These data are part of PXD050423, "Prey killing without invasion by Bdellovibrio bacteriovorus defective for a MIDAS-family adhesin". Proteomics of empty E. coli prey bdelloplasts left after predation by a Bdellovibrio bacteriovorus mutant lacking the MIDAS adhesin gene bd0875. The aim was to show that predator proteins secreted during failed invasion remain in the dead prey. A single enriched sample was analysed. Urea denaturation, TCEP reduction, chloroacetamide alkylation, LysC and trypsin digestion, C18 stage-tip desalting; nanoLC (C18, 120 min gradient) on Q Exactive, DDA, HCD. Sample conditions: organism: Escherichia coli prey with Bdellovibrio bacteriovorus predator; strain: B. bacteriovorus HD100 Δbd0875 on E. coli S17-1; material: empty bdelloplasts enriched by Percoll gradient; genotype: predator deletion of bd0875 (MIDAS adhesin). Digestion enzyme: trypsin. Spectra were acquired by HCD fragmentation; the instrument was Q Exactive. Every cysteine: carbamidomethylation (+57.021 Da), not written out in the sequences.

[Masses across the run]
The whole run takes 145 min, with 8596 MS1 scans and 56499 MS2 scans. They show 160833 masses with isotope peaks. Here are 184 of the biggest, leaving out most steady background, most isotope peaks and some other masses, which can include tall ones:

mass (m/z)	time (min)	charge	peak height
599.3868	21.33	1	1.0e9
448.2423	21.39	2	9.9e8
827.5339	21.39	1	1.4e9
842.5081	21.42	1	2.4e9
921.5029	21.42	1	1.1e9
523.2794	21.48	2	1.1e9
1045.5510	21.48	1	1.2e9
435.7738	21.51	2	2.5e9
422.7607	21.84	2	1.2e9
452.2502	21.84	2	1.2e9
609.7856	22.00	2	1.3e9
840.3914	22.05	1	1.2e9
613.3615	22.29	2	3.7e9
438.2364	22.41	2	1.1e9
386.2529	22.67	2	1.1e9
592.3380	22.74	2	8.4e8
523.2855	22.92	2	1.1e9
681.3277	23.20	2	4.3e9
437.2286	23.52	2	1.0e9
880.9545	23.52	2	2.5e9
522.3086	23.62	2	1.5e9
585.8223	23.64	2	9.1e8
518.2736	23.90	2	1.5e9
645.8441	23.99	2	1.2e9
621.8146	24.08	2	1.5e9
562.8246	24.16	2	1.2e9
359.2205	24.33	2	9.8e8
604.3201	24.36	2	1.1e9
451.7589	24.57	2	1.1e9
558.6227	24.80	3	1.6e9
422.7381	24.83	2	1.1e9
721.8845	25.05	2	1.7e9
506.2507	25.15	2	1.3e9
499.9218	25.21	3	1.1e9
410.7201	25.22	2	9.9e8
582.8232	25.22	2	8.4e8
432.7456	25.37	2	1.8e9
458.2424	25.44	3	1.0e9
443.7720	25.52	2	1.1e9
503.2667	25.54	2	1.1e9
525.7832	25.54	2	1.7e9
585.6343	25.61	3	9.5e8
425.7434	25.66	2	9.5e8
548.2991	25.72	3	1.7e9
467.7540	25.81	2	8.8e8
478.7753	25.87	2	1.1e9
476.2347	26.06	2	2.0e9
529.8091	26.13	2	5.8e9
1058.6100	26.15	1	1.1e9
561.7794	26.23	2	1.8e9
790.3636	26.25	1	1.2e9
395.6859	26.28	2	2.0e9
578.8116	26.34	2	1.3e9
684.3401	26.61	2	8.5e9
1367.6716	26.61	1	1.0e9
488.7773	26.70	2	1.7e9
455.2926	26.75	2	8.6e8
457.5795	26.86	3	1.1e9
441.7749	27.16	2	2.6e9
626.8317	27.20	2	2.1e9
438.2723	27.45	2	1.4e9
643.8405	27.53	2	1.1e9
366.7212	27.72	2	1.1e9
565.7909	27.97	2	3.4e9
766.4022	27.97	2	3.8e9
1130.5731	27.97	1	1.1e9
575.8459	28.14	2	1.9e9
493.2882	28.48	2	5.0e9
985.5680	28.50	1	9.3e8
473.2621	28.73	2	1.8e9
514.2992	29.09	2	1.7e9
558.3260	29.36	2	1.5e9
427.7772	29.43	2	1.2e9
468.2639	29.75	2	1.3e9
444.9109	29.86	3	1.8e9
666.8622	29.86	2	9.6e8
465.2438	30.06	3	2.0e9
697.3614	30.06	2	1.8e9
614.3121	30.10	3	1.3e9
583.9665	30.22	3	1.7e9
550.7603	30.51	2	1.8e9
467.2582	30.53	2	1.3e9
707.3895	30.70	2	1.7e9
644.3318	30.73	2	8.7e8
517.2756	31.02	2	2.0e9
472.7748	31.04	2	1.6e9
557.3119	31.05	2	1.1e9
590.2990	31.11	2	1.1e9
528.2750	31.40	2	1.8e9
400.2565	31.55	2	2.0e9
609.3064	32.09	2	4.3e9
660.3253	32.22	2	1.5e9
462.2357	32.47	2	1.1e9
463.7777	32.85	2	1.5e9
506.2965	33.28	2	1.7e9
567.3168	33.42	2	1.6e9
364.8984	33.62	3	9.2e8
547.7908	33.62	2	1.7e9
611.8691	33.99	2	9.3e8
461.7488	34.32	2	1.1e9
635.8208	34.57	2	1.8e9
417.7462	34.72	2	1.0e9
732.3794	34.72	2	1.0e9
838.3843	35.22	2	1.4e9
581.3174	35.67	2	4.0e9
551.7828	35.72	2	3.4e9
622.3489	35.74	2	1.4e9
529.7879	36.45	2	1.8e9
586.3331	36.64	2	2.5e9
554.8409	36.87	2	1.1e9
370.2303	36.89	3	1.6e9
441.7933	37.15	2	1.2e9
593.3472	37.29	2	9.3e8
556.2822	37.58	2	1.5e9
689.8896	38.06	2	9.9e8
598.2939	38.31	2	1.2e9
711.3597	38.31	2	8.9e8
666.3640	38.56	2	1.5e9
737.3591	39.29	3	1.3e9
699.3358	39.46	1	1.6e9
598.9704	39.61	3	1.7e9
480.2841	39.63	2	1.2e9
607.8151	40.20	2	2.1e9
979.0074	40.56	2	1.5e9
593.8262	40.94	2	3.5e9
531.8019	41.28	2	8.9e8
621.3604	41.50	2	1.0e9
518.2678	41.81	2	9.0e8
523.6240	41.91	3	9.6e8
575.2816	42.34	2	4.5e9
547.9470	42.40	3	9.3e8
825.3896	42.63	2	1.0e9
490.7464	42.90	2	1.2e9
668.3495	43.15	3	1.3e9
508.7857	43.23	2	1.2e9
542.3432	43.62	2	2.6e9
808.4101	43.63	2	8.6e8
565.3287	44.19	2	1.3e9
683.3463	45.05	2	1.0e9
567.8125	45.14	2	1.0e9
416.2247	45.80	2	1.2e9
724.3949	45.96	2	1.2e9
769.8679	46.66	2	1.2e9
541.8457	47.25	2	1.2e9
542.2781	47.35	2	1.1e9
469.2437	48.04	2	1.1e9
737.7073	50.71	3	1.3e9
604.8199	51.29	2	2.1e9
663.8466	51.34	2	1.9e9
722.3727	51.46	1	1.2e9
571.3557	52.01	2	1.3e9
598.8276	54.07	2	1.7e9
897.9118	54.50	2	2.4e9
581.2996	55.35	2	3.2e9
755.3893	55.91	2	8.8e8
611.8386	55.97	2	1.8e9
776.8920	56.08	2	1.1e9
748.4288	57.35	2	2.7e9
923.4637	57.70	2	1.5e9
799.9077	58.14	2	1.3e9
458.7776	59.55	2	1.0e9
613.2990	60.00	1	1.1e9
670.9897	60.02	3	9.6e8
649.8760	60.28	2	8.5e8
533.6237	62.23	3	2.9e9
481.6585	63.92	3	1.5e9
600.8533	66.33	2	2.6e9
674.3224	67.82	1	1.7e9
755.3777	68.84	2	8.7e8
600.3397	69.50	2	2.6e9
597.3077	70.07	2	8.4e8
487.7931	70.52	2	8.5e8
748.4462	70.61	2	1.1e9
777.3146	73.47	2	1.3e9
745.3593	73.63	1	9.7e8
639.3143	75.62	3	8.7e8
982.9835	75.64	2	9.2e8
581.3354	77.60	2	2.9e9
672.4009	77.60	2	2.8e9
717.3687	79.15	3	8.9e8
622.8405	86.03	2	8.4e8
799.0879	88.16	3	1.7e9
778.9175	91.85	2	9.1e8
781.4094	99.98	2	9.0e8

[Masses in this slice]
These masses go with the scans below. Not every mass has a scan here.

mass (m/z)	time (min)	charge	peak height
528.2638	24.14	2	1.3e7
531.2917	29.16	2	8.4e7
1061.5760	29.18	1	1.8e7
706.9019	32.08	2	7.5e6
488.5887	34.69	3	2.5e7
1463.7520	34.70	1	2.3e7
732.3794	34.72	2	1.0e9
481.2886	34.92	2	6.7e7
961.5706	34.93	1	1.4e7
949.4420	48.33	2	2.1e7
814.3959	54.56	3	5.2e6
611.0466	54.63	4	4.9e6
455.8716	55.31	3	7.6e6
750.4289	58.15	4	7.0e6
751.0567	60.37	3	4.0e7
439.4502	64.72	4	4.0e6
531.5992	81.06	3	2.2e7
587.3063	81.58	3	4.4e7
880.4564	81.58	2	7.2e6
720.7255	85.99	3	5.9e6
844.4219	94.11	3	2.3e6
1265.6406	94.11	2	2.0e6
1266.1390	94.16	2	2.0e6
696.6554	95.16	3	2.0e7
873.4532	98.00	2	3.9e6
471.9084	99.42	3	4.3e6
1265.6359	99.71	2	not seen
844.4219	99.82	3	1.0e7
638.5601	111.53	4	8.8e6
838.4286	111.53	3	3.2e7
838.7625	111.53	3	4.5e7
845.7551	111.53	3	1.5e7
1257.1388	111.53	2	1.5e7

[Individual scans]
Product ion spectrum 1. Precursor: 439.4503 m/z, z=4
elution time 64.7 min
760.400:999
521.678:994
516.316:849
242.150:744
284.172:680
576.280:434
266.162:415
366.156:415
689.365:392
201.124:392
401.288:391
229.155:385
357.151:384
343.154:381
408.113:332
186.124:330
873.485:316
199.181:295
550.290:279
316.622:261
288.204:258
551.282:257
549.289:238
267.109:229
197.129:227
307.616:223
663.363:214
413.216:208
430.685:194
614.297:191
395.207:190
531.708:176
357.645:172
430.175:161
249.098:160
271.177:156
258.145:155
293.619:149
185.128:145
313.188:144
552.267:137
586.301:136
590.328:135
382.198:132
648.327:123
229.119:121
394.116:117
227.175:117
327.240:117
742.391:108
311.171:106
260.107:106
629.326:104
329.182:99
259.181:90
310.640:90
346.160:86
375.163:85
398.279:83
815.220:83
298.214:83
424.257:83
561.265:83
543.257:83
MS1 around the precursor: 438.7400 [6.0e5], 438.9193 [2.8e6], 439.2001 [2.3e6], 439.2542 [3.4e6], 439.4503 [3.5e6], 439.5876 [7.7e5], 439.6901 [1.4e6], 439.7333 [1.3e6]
Best match: no reliable match

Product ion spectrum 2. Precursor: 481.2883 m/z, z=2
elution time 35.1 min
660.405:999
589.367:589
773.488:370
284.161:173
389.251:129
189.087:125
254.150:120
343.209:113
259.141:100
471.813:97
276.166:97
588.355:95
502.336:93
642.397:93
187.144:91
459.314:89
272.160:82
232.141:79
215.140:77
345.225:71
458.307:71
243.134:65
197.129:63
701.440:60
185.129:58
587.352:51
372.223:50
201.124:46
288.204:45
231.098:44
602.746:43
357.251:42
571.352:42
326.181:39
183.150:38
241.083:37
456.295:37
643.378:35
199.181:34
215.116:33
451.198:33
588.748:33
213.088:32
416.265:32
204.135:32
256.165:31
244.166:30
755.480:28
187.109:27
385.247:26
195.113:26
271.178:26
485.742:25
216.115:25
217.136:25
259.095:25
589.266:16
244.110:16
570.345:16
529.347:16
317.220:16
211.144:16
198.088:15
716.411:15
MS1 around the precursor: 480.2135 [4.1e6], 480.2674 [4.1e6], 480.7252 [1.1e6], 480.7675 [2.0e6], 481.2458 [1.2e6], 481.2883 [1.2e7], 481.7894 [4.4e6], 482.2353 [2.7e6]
Best match: STIASLITR [99%]
Assigned peaks: y2 = 276.166, y3 = 389.251, y4 = 502.336, y5 = 589.367, y6 = 660.405, y7 = 773.488, b2 = 189.087, y2-NH3 = 259.141, y3-NH3 = 372.223, y5-H2O = 571.352, y6-H2O = 642.397, y6-NH3 = 643.378, y7-H2O = 755.480, b3-H2O = 284.161, int IA = 185.129, int TI-CO = 187.144, int TI-H2O = 197.129, int SL = 201.124, int TI = 215.140, int IAS-H2O = 254.150, int IAS = 272.160, int IASL = 385.247

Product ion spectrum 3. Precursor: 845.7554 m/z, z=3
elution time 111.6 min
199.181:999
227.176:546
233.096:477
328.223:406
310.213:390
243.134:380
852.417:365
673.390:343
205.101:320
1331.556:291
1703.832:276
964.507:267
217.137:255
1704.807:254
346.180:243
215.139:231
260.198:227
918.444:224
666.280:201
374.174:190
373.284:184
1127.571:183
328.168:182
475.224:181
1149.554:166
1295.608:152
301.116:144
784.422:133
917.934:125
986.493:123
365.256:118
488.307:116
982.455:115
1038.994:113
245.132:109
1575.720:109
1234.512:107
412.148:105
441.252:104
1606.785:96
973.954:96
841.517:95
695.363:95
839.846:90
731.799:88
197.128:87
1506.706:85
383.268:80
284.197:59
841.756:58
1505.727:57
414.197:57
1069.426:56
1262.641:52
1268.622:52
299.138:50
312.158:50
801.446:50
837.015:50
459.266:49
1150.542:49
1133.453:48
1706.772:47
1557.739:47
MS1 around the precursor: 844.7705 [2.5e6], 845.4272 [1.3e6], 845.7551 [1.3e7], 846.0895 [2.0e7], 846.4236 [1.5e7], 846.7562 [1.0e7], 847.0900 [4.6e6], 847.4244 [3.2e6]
Best match: LLTMIEMPTGGELYYQGQDLLK with a sodium ion in place of a proton (+21.982 Da); the site is not settled [90%]
Assigned peaks: y2 = 260.198, y3 = 373.284, y4 = 488.307, y6 = 673.390, y7 = 801.446, y8 = 964.507, y9 = 1127.571, y13 = 1505.727, y14 = 1606.785, y15 = 1703.832, y15++ = 852.417, y16++ = 917.934, y17++ = 982.455, y18++ = 1038.994, b2 = 227.176, b3 = 328.223, b4 = 459.266, b12 = 1295.608, y7-NH3 = 784.422, y17-NH3++ = 973.954, b3-H2O = 310.213, b4-H2O = 441.252, a2 = 199.181, int LT-H2O = 197.128, int TM-CO = 205.101, int LT = 215.139, int MI-CO = 217.137, int TM = 233.096, int IE = 243.134, int MI = 245.132, int GQD = 301.116, int LTM-H2O = 328.168, int LTM = 346.180, int MIE = 374.174, int GQDL = 414.197, int TMIE = 475.224

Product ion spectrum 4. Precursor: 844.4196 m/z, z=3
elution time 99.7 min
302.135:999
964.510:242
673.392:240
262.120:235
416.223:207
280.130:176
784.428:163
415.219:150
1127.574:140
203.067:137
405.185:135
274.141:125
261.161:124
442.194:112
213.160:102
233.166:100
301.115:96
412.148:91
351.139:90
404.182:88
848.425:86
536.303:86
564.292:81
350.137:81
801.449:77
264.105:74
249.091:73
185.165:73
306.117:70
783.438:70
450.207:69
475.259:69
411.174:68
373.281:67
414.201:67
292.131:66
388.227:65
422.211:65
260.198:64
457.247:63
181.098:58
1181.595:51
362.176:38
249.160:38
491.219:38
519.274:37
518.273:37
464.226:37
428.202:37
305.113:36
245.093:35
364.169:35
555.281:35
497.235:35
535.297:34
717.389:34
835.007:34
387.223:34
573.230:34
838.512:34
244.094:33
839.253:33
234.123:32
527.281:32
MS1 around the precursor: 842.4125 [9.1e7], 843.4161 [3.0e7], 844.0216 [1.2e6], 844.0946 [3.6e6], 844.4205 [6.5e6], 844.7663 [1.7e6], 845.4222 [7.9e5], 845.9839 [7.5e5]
Best match: LLTM[+15.9949]IEMPTGGELYYQGQDLLK picked at isotope +2 [90%]
Assigned peaks: y2 = 260.198, y3 = 373.281, y6 = 673.392, y7 = 801.449, y8 = 964.510, y9 = 1127.574, y9++ = 564.292, b4 = 475.259, b6 = 717.389, b7 = 848.425, y7-H2O = 783.438, y7-NH3 = 784.428, y9-H2O++ = 555.281, b4-H2O = 457.247, int GGE = 244.094, int GQD = 301.115, int LTM[+15.9949] = 362.176, int GQDL = 414.201, int PTGGE = 442.194, int TM[+15.9949]IE = 491.219

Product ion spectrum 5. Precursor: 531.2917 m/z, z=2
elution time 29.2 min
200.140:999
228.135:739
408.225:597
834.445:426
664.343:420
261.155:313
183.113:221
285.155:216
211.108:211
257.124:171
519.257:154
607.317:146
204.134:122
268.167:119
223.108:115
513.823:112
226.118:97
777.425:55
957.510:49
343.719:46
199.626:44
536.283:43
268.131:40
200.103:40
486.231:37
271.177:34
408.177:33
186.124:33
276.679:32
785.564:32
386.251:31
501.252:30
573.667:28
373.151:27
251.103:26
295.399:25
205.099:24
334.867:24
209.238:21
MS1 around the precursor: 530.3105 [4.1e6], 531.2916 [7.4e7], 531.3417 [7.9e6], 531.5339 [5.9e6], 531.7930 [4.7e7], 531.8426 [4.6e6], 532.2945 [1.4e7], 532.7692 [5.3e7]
Best match: NLGLGAQFGGK [99%]
Assigned peaks: y2 = 204.134, y3 = 261.155, y4 = 408.225, y5 = 536.283, y6 = 607.317, y7 = 664.343, y8 = 777.425, y9 = 834.445, b2 = 228.135, b3 = 285.155, y2-H2O = 186.124, y5-NH3 = 519.257, b2-NH3 = 211.108, b3-NH3 = 268.131, a2 = 200.140, int AQ = 200.103, int FG = 205.099, int GAQ = 257.124

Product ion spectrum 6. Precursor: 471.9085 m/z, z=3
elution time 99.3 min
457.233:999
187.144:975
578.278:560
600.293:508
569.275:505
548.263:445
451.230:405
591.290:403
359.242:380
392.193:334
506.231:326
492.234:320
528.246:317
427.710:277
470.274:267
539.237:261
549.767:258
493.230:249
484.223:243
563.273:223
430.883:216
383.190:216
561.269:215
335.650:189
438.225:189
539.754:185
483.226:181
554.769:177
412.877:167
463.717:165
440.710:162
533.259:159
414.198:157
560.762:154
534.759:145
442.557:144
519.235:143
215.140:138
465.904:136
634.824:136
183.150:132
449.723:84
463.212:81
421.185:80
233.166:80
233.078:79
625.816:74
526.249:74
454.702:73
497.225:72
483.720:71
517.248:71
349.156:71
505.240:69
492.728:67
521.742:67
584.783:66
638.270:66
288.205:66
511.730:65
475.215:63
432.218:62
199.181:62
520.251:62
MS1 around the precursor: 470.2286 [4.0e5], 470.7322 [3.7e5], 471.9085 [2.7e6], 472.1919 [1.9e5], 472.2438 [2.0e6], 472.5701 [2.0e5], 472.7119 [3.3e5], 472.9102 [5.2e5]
Best match: no peptide assigned

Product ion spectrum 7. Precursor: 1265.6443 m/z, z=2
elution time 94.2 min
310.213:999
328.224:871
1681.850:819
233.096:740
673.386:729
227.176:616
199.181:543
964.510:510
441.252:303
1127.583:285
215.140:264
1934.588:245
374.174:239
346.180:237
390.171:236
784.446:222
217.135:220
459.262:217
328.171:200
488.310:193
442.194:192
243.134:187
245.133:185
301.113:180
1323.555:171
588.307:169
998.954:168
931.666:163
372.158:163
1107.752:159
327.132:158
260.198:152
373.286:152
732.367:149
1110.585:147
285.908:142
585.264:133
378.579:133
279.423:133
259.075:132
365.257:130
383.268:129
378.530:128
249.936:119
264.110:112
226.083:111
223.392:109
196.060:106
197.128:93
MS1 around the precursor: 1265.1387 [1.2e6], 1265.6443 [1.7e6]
Best match: LLTMIEM[+15.9949]PTGGELYYQGQDLLK picked at isotope +1 [90%]
Assigned peaks: y2 = 260.198, y3 = 373.286, y4 = 488.310, y6 = 673.386, y8 = 964.510, y9 = 1127.583, y15 = 1681.850, b2 = 227.176, b3 = 328.224, b4 = 459.262, b3-H2O = 310.213, b4-H2O = 441.252, a2 = 199.181, int LT-H2O = 197.128, int LT = 215.140, int TM = 233.096, int IE = 243.134, int MI = 245.133, int GQD = 301.113, int LTM-H2O = 328.171, int LTM = 346.180, int IEM[+15.9949]-H2O = 372.158, int MIE = 374.174, int IEM[+15.9949] = 390.171, int PTGGE = 442.194

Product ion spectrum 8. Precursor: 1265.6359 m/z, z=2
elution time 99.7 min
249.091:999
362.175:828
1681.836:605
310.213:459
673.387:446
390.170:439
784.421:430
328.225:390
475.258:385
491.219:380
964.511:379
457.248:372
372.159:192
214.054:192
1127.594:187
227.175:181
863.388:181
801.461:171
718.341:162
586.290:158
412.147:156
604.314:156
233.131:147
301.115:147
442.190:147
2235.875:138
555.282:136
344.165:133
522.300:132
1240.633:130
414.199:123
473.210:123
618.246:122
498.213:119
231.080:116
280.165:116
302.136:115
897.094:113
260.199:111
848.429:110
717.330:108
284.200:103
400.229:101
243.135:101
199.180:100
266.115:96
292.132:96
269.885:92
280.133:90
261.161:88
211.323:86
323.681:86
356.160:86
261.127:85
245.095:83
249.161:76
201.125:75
Best match: LLTM[+15.9949]IEMPTGGELYYQGQDLLK picked at isotope +1 [90%]
Assigned peaks: y2 = 260.199, y6 = 673.387, y7 = 801.461, y8 = 964.511, y9 = 1127.594, y10 = 1240.633, y15 = 1681.836, b2 = 227.175, b3 = 328.225, b4 = 475.258, b7 = 848.429, y7-NH3 = 784.421, b3-H2O = 310.213, b4-H2O = 457.248, a2 = 199.180, int GQD = 301.115, int LTM[+15.9949]-H2O = 344.165, int LTM[+15.9949] = 362.175, int M[+15.9949]IE-H2O = 372.159, int M[+15.9949]IE = 390.170, int GQDL = 414.199, int TM[+15.9949]IE = 491.219

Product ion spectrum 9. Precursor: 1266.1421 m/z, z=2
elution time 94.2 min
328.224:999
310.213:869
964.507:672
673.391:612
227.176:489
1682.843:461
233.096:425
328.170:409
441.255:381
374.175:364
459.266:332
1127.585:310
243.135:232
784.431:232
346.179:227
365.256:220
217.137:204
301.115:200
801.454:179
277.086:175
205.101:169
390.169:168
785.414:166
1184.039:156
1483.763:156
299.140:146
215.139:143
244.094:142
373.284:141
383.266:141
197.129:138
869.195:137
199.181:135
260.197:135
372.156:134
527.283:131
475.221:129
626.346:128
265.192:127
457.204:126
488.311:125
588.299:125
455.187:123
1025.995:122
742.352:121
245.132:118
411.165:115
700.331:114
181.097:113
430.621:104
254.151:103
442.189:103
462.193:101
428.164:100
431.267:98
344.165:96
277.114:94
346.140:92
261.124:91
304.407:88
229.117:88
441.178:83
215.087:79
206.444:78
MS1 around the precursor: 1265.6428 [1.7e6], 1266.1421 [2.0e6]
Best match: LLTMIEM[+15.9949]PTGGELYYQGQDLLK picked at isotope +2 [99%]
Assigned peaks: y2 = 260.197, y3 = 373.284, y4 = 488.311, y6 = 673.391, y7 = 801.454, y8 = 964.507, y9 = 1127.585, y13 = 1483.763, b2 = 227.176, b3 = 328.224, b4 = 459.266, y7-NH3 = 784.431, b3-H2O = 310.213, b4-H2O = 441.255, a2 = 199.181, int LT-H2O = 197.129, int TM-CO = 205.101, int TM-H2O = 215.087, int LT = 215.139, int MI-CO = 217.137, int TM = 233.096, int IE = 243.135, int QD = 244.094, int MI = 245.132, int EM[+15.9949] = 277.086, int GQD = 301.115, int LTM-H2O = 328.170, int LTM = 346.179, int MIE = 374.175, int IEM[+15.9949] = 390.169, int TMIE = 475.221

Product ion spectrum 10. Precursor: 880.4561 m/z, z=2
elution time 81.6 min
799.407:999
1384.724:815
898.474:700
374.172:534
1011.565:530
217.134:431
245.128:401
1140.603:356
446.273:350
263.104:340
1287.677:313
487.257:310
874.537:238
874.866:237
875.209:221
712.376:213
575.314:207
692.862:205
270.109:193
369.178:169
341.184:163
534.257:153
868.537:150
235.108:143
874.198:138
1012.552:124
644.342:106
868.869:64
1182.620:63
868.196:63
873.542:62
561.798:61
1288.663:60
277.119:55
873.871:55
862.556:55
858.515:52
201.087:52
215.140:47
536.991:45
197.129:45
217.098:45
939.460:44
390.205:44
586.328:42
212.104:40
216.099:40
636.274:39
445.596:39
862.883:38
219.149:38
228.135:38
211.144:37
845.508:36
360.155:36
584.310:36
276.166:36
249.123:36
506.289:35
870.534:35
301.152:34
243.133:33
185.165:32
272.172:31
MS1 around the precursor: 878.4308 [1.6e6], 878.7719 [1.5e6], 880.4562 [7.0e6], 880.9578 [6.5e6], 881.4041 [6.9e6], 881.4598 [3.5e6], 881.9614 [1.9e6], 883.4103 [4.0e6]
Best match: FDIPFELVSHEGLTR [99%]
Assigned peaks: y2 = 276.166, y4 = 446.273, y5 = 575.314, y6 = 712.376, y7 = 799.407, y8 = 898.474, y9 = 1011.565, y9++ = 506.289, y10 = 1140.603, y11 = 1287.677, y11++ = 644.342, y12 = 1384.724, y12++ = 692.862, b2 = 263.104, y10-H2O++ = 561.798, a2 = 235.108, int LT-H2O = 197.129, int IP = 211.144, int LT = 215.140, int PF-CO = 217.134, int EL = 243.133, int PF = 245.128, int FE-CO = 249.123, int FE = 277.119, int PFE = 374.172, int FEL = 390.205, int IPFE = 487.257, int PFELV = 586.328

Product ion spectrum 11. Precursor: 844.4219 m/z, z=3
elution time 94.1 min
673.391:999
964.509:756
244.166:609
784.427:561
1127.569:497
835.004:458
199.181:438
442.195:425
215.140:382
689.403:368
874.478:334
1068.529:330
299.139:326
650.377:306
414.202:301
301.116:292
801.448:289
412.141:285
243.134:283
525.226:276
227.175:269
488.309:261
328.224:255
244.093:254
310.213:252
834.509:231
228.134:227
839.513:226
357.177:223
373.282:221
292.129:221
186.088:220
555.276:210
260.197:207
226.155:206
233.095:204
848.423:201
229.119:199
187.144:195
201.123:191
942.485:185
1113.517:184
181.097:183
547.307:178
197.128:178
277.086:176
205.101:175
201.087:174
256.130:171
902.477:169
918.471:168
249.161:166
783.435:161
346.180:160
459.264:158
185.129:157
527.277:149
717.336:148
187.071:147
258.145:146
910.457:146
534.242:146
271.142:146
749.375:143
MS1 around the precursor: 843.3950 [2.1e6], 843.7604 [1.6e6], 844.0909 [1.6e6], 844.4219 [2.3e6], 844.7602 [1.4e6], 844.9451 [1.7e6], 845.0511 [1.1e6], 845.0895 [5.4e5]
Best match: LLTMIEM[+15.9949]PTGGELYYQGQDLLK picked at isotope +2 [85%]; anything else [15%]
Assigned peaks: y2 = 260.197, y3 = 373.282, y3++ = 187.144, y4 = 488.309, y6 = 673.391, y7 = 801.448, y8 = 964.509, y9 = 1127.569, b2 = 227.175, b3 = 328.224, b4 = 459.264, b7 = 848.423, y7-H2O = 783.435, y7-NH3 = 784.427, b3-H2O = 310.213, a2 = 199.181, int GGE = 244.093, int PTG = 256.130, int GQD = 301.116, int LTM = 346.180, int QDL = 357.177, int GQDL = 414.202, int PTGGE = 442.195, int PTGGEL = 555.276

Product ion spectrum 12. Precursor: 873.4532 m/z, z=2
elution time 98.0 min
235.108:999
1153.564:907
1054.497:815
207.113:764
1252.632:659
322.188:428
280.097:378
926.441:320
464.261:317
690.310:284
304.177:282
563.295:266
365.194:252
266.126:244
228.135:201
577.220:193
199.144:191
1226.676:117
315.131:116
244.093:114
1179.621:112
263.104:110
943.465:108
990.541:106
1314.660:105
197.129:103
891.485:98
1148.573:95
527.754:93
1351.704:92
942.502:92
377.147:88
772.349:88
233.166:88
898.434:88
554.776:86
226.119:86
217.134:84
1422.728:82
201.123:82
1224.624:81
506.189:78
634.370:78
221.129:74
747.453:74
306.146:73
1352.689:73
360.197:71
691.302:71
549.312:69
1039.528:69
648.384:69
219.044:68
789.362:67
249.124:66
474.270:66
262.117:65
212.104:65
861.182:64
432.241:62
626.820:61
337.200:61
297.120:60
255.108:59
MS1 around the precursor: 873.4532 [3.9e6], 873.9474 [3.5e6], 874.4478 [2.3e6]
Best match: DFNEALVHQVVVAYAA [90%]
Assigned peaks: b2 = 263.104, b3 = 377.147, b4 = 506.189, b5 = 577.220, b6 = 690.310, b8 = 926.441, b9 = 1054.497, b9++ = 527.754, b10 = 1153.564, b11 = 1252.632, b11++ = 626.820, b12 = 1351.704, b13 = 1422.728, y3-H2O = 306.146, b7-NH3 = 772.349, a2 = 235.108, int VV = 199.144, int QV = 228.135, int NE = 244.093, int FN = 262.117, int HQ = 266.126, int NEA-H2O = 297.120, int NEA = 315.131, int VHQ = 365.194, int VHQV = 464.261

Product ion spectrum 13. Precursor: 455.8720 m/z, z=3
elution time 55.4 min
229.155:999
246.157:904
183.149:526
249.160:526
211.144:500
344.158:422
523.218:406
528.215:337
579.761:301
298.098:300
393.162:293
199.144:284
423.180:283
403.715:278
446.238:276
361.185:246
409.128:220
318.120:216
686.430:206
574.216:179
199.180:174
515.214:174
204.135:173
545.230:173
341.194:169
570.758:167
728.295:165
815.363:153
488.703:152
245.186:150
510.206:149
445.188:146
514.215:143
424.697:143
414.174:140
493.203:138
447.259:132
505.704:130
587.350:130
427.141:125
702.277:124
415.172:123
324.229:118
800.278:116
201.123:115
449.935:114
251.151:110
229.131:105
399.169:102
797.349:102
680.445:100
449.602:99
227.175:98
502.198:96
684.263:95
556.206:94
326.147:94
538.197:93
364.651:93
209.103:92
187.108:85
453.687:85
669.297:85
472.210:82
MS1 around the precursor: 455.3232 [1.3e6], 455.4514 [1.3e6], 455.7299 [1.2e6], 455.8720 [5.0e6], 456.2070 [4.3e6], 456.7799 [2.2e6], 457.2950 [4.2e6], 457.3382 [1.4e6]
Best match: YIAETFLEDAR plus a calcium ion in place of two protons (+37.947 Da), site not determined [35%]; anything else [65%]
Assigned peaks: y2 = 246.157, y3 = 361.185, y7++ = 445.188, y9++ = 545.230, y2-NH3 = 229.131, y3-NH3 = 344.158, a2 = 249.160

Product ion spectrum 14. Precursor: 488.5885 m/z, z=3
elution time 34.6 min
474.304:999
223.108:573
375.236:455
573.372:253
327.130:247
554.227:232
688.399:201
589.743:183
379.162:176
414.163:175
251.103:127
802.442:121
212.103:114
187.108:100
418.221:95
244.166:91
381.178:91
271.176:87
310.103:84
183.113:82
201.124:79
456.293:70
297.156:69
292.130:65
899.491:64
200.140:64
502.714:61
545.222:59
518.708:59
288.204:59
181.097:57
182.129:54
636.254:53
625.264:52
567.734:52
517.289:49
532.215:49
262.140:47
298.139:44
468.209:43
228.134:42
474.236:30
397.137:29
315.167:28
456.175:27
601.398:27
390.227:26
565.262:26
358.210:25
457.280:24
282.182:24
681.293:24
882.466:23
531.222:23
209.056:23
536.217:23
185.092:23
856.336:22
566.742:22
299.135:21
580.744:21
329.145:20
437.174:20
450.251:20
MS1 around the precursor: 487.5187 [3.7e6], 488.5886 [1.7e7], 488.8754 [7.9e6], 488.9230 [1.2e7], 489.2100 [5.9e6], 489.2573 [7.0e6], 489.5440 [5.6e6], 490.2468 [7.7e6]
Best match: SYQVSPNDVVSIR [99%]
Assigned peaks: y2 = 288.204, y3 = 375.236, y4 = 474.304, y5 = 573.372, y6 = 688.399, y7 = 802.442, y8 = 899.491, y8++ = 450.251, b2 = 251.103, b3 = 379.162, b5 = 565.262, y2-NH3 = 271.176, y3-NH3 = 358.210, y4-H2O = 456.293, y4-NH3 = 457.280, y8-NH3 = 882.466, a2 = 223.108, int SI-H2O = 183.113, int SP = 185.092, int VS = 187.108, int QV-CO = 200.140, int SI = 201.124, int PN = 212.103, int QV = 228.134, int YQ = 292.130, int QVS-H2O = 297.156, int SPN = 299.135, int QVS = 315.167, int PND = 327.130, int NDV = 329.145, int SPND = 414.163

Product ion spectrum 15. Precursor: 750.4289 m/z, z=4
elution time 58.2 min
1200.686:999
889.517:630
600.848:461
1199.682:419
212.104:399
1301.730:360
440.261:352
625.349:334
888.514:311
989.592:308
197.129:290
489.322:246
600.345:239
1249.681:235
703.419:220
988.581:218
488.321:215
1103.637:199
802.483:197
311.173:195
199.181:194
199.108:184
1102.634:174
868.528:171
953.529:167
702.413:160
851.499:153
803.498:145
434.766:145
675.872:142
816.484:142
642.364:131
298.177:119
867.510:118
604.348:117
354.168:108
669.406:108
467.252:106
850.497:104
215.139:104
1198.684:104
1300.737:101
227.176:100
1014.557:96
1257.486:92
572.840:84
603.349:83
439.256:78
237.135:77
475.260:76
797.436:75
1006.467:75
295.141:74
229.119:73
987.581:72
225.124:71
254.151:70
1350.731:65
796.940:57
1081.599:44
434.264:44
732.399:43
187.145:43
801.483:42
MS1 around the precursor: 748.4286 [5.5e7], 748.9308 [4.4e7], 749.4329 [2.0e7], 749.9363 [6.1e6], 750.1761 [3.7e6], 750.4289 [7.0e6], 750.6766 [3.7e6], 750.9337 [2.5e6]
Best match: ILPAVNKGDALTLVELTPAQHFTKPPAR picked at isotope +1 [50%]; ILPAVDKGDALTLVELTPAQHFTKPPAR [40%]
More than one sequence is compatible with the scan.
Assigned peaks for the leading candidate: y4 = 440.261, y6 = 669.406, y7 = 816.484, y8 = 953.529, y9 = 1081.599, y11 = 1249.681, y11++ = 625.349, y12 = 1350.731, y12++ = 675.872, y13++ = 732.399, y14++ = 796.940, y22+++ = 797.436, b2 = 227.176, b14++ = 703.419, b20-NH3++ = 1014.557, a2 = 199.181

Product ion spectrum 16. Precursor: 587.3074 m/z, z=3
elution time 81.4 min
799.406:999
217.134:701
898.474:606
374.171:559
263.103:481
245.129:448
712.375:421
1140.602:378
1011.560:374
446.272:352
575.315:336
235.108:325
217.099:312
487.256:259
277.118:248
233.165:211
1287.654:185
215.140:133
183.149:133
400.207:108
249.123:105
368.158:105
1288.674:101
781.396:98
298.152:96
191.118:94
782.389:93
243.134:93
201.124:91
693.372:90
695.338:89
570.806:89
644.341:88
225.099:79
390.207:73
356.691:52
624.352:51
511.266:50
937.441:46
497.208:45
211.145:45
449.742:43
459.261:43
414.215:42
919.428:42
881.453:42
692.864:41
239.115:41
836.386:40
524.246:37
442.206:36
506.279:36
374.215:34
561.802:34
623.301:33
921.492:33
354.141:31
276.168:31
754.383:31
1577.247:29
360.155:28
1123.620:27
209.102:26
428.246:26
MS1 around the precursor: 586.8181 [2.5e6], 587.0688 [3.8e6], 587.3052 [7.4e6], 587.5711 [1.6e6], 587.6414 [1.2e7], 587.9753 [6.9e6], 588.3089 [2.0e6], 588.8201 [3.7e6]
The same neutral mass as scan 10, at another charge and at about the same time. Shared peaks include scan 10's y6, y7, y8, y9, y9++, y10, y11++ and y12++.
Best match: FDIPFELVSHEGLTR [99%]
Assigned peaks: y2 = 276.168, y4 = 446.272, y5 = 575.315, y6 = 712.375, y6++ = 356.691, y7 = 799.406, y7++ = 400.207, y8 = 898.474, y8++ = 449.742, y9 = 1011.560, y9++ = 506.279, y10 = 1140.602, y10++ = 570.806, y11++ = 644.341, y12++ = 692.864, b2 = 263.103, y7-H2O = 781.396, y7-NH3 = 782.389, y8-NH3 = 881.453, y10-H2O++ = 561.802, a2 = 235.108, int IP-CO = 183.149, int IP = 211.145, int LT = 215.140, int PF-CO = 217.134, int SH = 225.099, int EL = 243.134, int PF = 245.129, int FE-CO = 249.123, int FE = 277.118, int SHE = 354.141, int PFE = 374.171, int IPFE = 487.256

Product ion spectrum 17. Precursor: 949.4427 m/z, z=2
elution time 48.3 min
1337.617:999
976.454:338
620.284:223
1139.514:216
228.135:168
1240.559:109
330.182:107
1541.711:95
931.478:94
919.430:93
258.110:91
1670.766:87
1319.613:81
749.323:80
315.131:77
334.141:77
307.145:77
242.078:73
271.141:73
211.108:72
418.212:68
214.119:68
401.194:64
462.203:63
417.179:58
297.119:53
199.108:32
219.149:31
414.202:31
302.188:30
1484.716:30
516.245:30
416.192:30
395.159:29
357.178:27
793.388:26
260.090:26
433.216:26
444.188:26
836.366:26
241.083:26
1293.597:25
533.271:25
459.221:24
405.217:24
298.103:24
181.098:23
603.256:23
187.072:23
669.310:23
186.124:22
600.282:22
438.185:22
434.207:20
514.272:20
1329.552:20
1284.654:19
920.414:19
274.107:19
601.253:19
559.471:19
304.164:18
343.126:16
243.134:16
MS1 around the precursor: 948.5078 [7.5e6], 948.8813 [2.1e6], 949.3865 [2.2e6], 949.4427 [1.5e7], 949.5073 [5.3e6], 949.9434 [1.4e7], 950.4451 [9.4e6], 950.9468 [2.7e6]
Best match: VQEGFPTYGGLEGGAMER [99%]
Assigned peaks: y2 = 304.164, y6 = 620.284, y7 = 749.323, y9 = 919.430, y10 = 976.454, y11 = 1139.514, y12 = 1240.559, y13 = 1337.617, y13++ = 669.310, y15 = 1541.711, y16 = 1670.766, b2 = 228.135, b3 = 357.178, b4 = 414.202, y6-NH3 = 603.256, y13-H2O = 1319.613, b2-NH3 = 211.108, int PT-H2O = 181.098, int EG = 187.072, int PT = 199.108, int LE = 243.134, int QE = 258.110, int QEG-H2O = 297.119, int QEG = 315.131, int EGF = 334.141

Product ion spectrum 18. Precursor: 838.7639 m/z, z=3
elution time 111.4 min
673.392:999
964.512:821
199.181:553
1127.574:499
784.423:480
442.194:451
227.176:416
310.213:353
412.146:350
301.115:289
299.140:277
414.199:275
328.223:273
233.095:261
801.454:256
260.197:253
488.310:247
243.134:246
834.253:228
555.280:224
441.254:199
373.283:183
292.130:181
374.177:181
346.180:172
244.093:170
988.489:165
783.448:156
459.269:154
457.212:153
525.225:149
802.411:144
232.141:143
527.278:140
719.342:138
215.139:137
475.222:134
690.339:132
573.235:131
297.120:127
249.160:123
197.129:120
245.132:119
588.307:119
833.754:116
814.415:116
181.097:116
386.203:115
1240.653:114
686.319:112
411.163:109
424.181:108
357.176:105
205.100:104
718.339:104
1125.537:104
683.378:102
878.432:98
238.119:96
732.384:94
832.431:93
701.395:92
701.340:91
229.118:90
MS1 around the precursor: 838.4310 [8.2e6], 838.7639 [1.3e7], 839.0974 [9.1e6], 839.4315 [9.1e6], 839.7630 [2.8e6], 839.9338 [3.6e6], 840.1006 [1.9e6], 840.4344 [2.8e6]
Best match: LLTMIEMPTGGELYYQGQDLLK picked at isotope +1 [99%]
Assigned peaks: y2 = 260.197, y3 = 373.283, y4 = 488.310, y6 = 673.392, y7 = 801.454, y8 = 964.512, y9 = 1127.574, y10 = 1240.653, b2 = 227.176, b3 = 328.223, b4 = 459.269, b6 = 701.395, b7 = 832.431, y7-H2O = 783.448, y7-NH3 = 784.423, y9-H2O++ = 555.280, b3-H2O = 310.213, b4-H2O = 441.254, b6-H2O = 683.378, b7-H2O = 814.415, a2 = 199.181, int LT-H2O = 197.129, int TM-CO = 205.100, int LT = 215.139, int DL = 229.118, int TM = 233.095, int IE = 243.134, int QD = 244.093, int MI = 245.132, int YQ = 292.130, int GQD = 301.115, int LTM = 346.180, int QDL = 357.176, int MIE = 374.177, int GQDL = 414.199, int PTGGE = 442.194, int TMIE = 475.222

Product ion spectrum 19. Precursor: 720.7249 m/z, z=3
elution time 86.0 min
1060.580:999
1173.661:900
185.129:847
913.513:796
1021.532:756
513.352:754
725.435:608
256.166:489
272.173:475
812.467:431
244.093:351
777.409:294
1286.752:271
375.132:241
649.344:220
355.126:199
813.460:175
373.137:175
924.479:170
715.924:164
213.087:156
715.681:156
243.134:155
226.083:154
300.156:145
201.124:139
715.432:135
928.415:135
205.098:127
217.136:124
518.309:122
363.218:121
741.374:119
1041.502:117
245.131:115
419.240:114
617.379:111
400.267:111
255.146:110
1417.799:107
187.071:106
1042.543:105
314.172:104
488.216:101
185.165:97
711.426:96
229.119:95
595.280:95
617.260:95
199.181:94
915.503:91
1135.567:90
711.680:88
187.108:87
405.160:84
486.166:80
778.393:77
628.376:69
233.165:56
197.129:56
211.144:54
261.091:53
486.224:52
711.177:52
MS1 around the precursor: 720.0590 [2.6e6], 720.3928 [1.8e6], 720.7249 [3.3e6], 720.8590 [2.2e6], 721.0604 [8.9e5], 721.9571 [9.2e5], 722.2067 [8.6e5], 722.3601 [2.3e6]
Best match: LAALENEMIIFTSPDLKPR picked at isotope +2 [95%]
Assigned peaks: y2 = 272.173, y3 = 400.267, y4 = 513.352, y5 = 628.376, y6 = 725.435, y6++ = 363.218, y7 = 812.467, y8 = 913.513, y9 = 1060.580, y10 = 1173.661, y11 = 1286.752, y12 = 1417.799, b2 = 185.129, b3 = 256.166, b7 = 741.374, y2-NH3 = 255.146, int DL-CO = 201.124, int PD = 213.087, int MI-CO = 217.136, int EN-H2O = 226.083, int DL = 229.119, int LE = 243.134, int EN = 244.093, int MI = 245.131, int EM = 261.091, int ALE = 314.172, int ENE-H2O = 355.126, int ENE = 373.137, int NEM = 375.132, int LENE = 486.224, int NEMI = 488.216

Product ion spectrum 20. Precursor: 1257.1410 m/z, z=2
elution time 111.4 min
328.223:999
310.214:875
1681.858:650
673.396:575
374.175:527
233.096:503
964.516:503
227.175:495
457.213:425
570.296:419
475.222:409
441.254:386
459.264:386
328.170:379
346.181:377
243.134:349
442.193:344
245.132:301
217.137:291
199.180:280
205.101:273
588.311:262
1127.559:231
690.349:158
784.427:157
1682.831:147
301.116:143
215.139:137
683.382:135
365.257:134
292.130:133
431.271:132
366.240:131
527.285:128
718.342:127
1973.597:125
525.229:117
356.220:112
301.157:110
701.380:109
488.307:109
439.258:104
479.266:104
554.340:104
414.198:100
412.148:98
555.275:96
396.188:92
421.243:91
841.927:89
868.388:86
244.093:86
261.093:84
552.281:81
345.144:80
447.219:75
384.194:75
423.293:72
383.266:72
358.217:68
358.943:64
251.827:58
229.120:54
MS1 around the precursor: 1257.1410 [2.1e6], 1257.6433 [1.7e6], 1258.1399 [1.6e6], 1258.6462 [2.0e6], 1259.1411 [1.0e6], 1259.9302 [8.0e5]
Against scan 3, this peptide measures about 21.98 Da lighter. Shared peaks include scan 3's b2, b3, b4, y4, y6, y8 and y9. Shifted by that mass: scan 3's y15 to 1681.858.
Best match: LLTMIEMPTGGELYYQGQDLLK [90%]
Assigned peaks: y4 = 488.307, y6 = 673.396, y8 = 964.516, y9 = 1127.559, y15 = 1681.858, b2 = 227.175, b3 = 328.223, b4 = 459.264, b6 = 701.380, y7-NH3 = 784.427, b3-H2O = 310.214, b4-H2O = 441.254, b5-H2O = 554.340, b6-H2O = 683.382, a2 = 199.180, a4 = 431.271, int TM-CO = 205.101, int LT = 215.139, int MI-CO = 217.137, int DL = 229.120, int TM = 233.096, int IE = 243.134, int QD = 244.093, int MI = 245.132, int YQ = 292.130, int GQD = 301.116, int LTM-H2O = 328.170, int LTM = 346.181, int MIE = 374.175, int GQDL = 414.198, int PTGGE = 442.193, int TMIE = 475.222, int PTGGEL = 555.275

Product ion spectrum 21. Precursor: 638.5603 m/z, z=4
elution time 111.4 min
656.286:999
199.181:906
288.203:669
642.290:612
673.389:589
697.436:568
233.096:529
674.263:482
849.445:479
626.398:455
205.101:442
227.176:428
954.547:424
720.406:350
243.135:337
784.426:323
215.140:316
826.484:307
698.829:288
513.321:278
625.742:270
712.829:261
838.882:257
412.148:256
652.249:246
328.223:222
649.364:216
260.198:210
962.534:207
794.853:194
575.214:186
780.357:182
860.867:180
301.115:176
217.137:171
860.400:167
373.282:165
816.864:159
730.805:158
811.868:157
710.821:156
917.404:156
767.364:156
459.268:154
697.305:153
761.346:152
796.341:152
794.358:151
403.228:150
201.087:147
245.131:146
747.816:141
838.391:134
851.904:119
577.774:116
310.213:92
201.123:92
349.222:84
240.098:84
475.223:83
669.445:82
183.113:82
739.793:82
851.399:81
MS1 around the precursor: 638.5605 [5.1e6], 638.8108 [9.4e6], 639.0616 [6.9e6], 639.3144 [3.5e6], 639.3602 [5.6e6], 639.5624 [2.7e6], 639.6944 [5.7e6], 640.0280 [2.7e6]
Best match: LLTMIEMPTGGELYYQGQDLLK and a calcium ion in place of two protons (+37.947 Da), position not fixed by the fragments [40%]; anything else [60%]
Assigned peaks: y2 = 260.198, y3 = 373.282, y6 = 673.389, y13++ = 761.346, y14++ = 811.868, y15++ = 860.400, b2 = 227.176, b3 = 328.223, b4 = 459.268, y7-NH3 = 784.426, y15-H2O++ = 851.399, y16-NH3++ = 917.404, b3-H2O = 310.213, a2 = 199.181, int GQD = 301.115, int TMIE = 475.223, y15-H2O++ M+1 = 851.904

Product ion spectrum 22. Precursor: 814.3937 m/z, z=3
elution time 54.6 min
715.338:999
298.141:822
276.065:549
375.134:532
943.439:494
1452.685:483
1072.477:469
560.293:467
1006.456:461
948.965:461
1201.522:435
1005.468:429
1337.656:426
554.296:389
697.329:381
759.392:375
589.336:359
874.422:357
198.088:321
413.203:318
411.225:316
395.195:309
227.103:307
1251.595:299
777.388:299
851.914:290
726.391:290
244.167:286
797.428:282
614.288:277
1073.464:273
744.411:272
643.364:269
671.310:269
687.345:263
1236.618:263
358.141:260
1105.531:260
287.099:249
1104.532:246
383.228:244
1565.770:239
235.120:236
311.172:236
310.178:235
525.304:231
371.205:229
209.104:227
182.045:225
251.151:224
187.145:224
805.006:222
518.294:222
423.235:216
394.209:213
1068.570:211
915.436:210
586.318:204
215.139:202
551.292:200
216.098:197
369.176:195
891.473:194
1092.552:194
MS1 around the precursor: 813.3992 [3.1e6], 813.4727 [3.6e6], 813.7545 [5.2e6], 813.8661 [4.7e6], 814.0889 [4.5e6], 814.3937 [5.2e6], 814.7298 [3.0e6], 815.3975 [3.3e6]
Best match: RVDENTPMEETASALAHAVQSGK [99%]
Assigned peaks: y5 = 518.294, y6 = 589.336, y7 = 726.391, y8 = 797.428, b3 = 371.205, b5 = 614.288, b6 = 715.338, b8 = 943.439, b9 = 1072.477, b10 = 1201.522, b6-H2O = 697.329, a6 = 687.345, a8 = 915.436

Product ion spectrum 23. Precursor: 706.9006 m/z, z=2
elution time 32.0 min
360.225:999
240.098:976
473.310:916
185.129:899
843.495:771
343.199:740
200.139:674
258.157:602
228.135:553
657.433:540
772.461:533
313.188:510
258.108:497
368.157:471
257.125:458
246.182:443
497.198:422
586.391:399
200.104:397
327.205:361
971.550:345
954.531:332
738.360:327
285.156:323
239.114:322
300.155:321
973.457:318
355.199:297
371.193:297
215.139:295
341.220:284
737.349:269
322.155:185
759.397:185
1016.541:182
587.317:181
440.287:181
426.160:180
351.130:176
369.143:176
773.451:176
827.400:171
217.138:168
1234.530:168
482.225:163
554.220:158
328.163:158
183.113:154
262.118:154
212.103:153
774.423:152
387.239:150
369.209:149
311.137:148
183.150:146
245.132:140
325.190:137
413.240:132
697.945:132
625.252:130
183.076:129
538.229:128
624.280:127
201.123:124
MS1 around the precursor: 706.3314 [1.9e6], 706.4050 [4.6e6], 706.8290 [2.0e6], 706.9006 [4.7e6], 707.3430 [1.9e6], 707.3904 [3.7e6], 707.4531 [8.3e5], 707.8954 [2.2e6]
Best match: unknown

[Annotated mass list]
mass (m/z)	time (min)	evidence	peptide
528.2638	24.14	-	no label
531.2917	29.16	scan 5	NLGLGAQFGGK
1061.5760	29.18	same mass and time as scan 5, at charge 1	NLGLGAQFGGK
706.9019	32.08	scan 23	no label
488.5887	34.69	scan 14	SYQVSPNDVVSIR
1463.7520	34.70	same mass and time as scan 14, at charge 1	SYQVSPNDVVSIR
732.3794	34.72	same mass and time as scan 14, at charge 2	SYQVSPNDVVSIR
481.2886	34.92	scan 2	STIASLITR
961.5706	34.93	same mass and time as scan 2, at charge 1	STIASLITR
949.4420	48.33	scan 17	VQEGFPTYGGLEGGAMER
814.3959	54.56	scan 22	RVDENTPMEETASALAHAVQSGK
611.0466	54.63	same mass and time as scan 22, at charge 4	RVDENTPMEETASALAHAVQSGK
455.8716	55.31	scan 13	YIAETFLEDAR + a calcium ion in place of two protons (+37.947 Da) (site open) (only a guess)
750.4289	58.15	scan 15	ILPAVNKGDALTLVELTPAQHFTKPPAR picked at isotope +1 (only a guess)
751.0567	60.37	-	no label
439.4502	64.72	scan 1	no label
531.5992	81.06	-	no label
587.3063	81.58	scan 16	FDIPFELVSHEGLTR
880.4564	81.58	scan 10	FDIPFELVSHEGLTR
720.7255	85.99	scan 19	LAALENEMIIFTSPDLKPR picked at isotope +2
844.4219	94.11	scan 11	LLTMIEM[+15.9949]PTGGELYYQGQDLLK picked at isotope +2
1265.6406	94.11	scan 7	LLTMIEM[+15.9949]PTGGELYYQGQDLLK picked at isotope +1
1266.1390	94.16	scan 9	LLTMIEM[+15.9949]PTGGELYYQGQDLLK picked at isotope +2
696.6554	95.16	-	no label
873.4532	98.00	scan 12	DFNEALVHQVVVAYAA
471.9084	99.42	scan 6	no label
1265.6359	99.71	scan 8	LLTM[+15.9949]IEMPTGGELYYQGQDLLK picked at isotope +1
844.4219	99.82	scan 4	LLTM[+15.9949]IEMPTGGELYYQGQDLLK picked at isotope +2
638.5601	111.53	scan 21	LLTMIEMPTGGELYYQGQDLLK and a calcium ion in place of two protons (+37.947 Da), position not fixed by the fragments (only a guess)
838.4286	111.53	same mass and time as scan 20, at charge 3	LLTMIEMPTGGELYYQGQDLLK
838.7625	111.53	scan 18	LLTMIEMPTGGELYYQGQDLLK picked at isotope +1
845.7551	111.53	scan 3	LLTMIEMPTGGELYYQGQDLLK, carrying a sodium ion in place of a proton (+21.982 Da) at an undetermined site
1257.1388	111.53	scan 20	LLTMIEMPTGGELYYQGQDLLK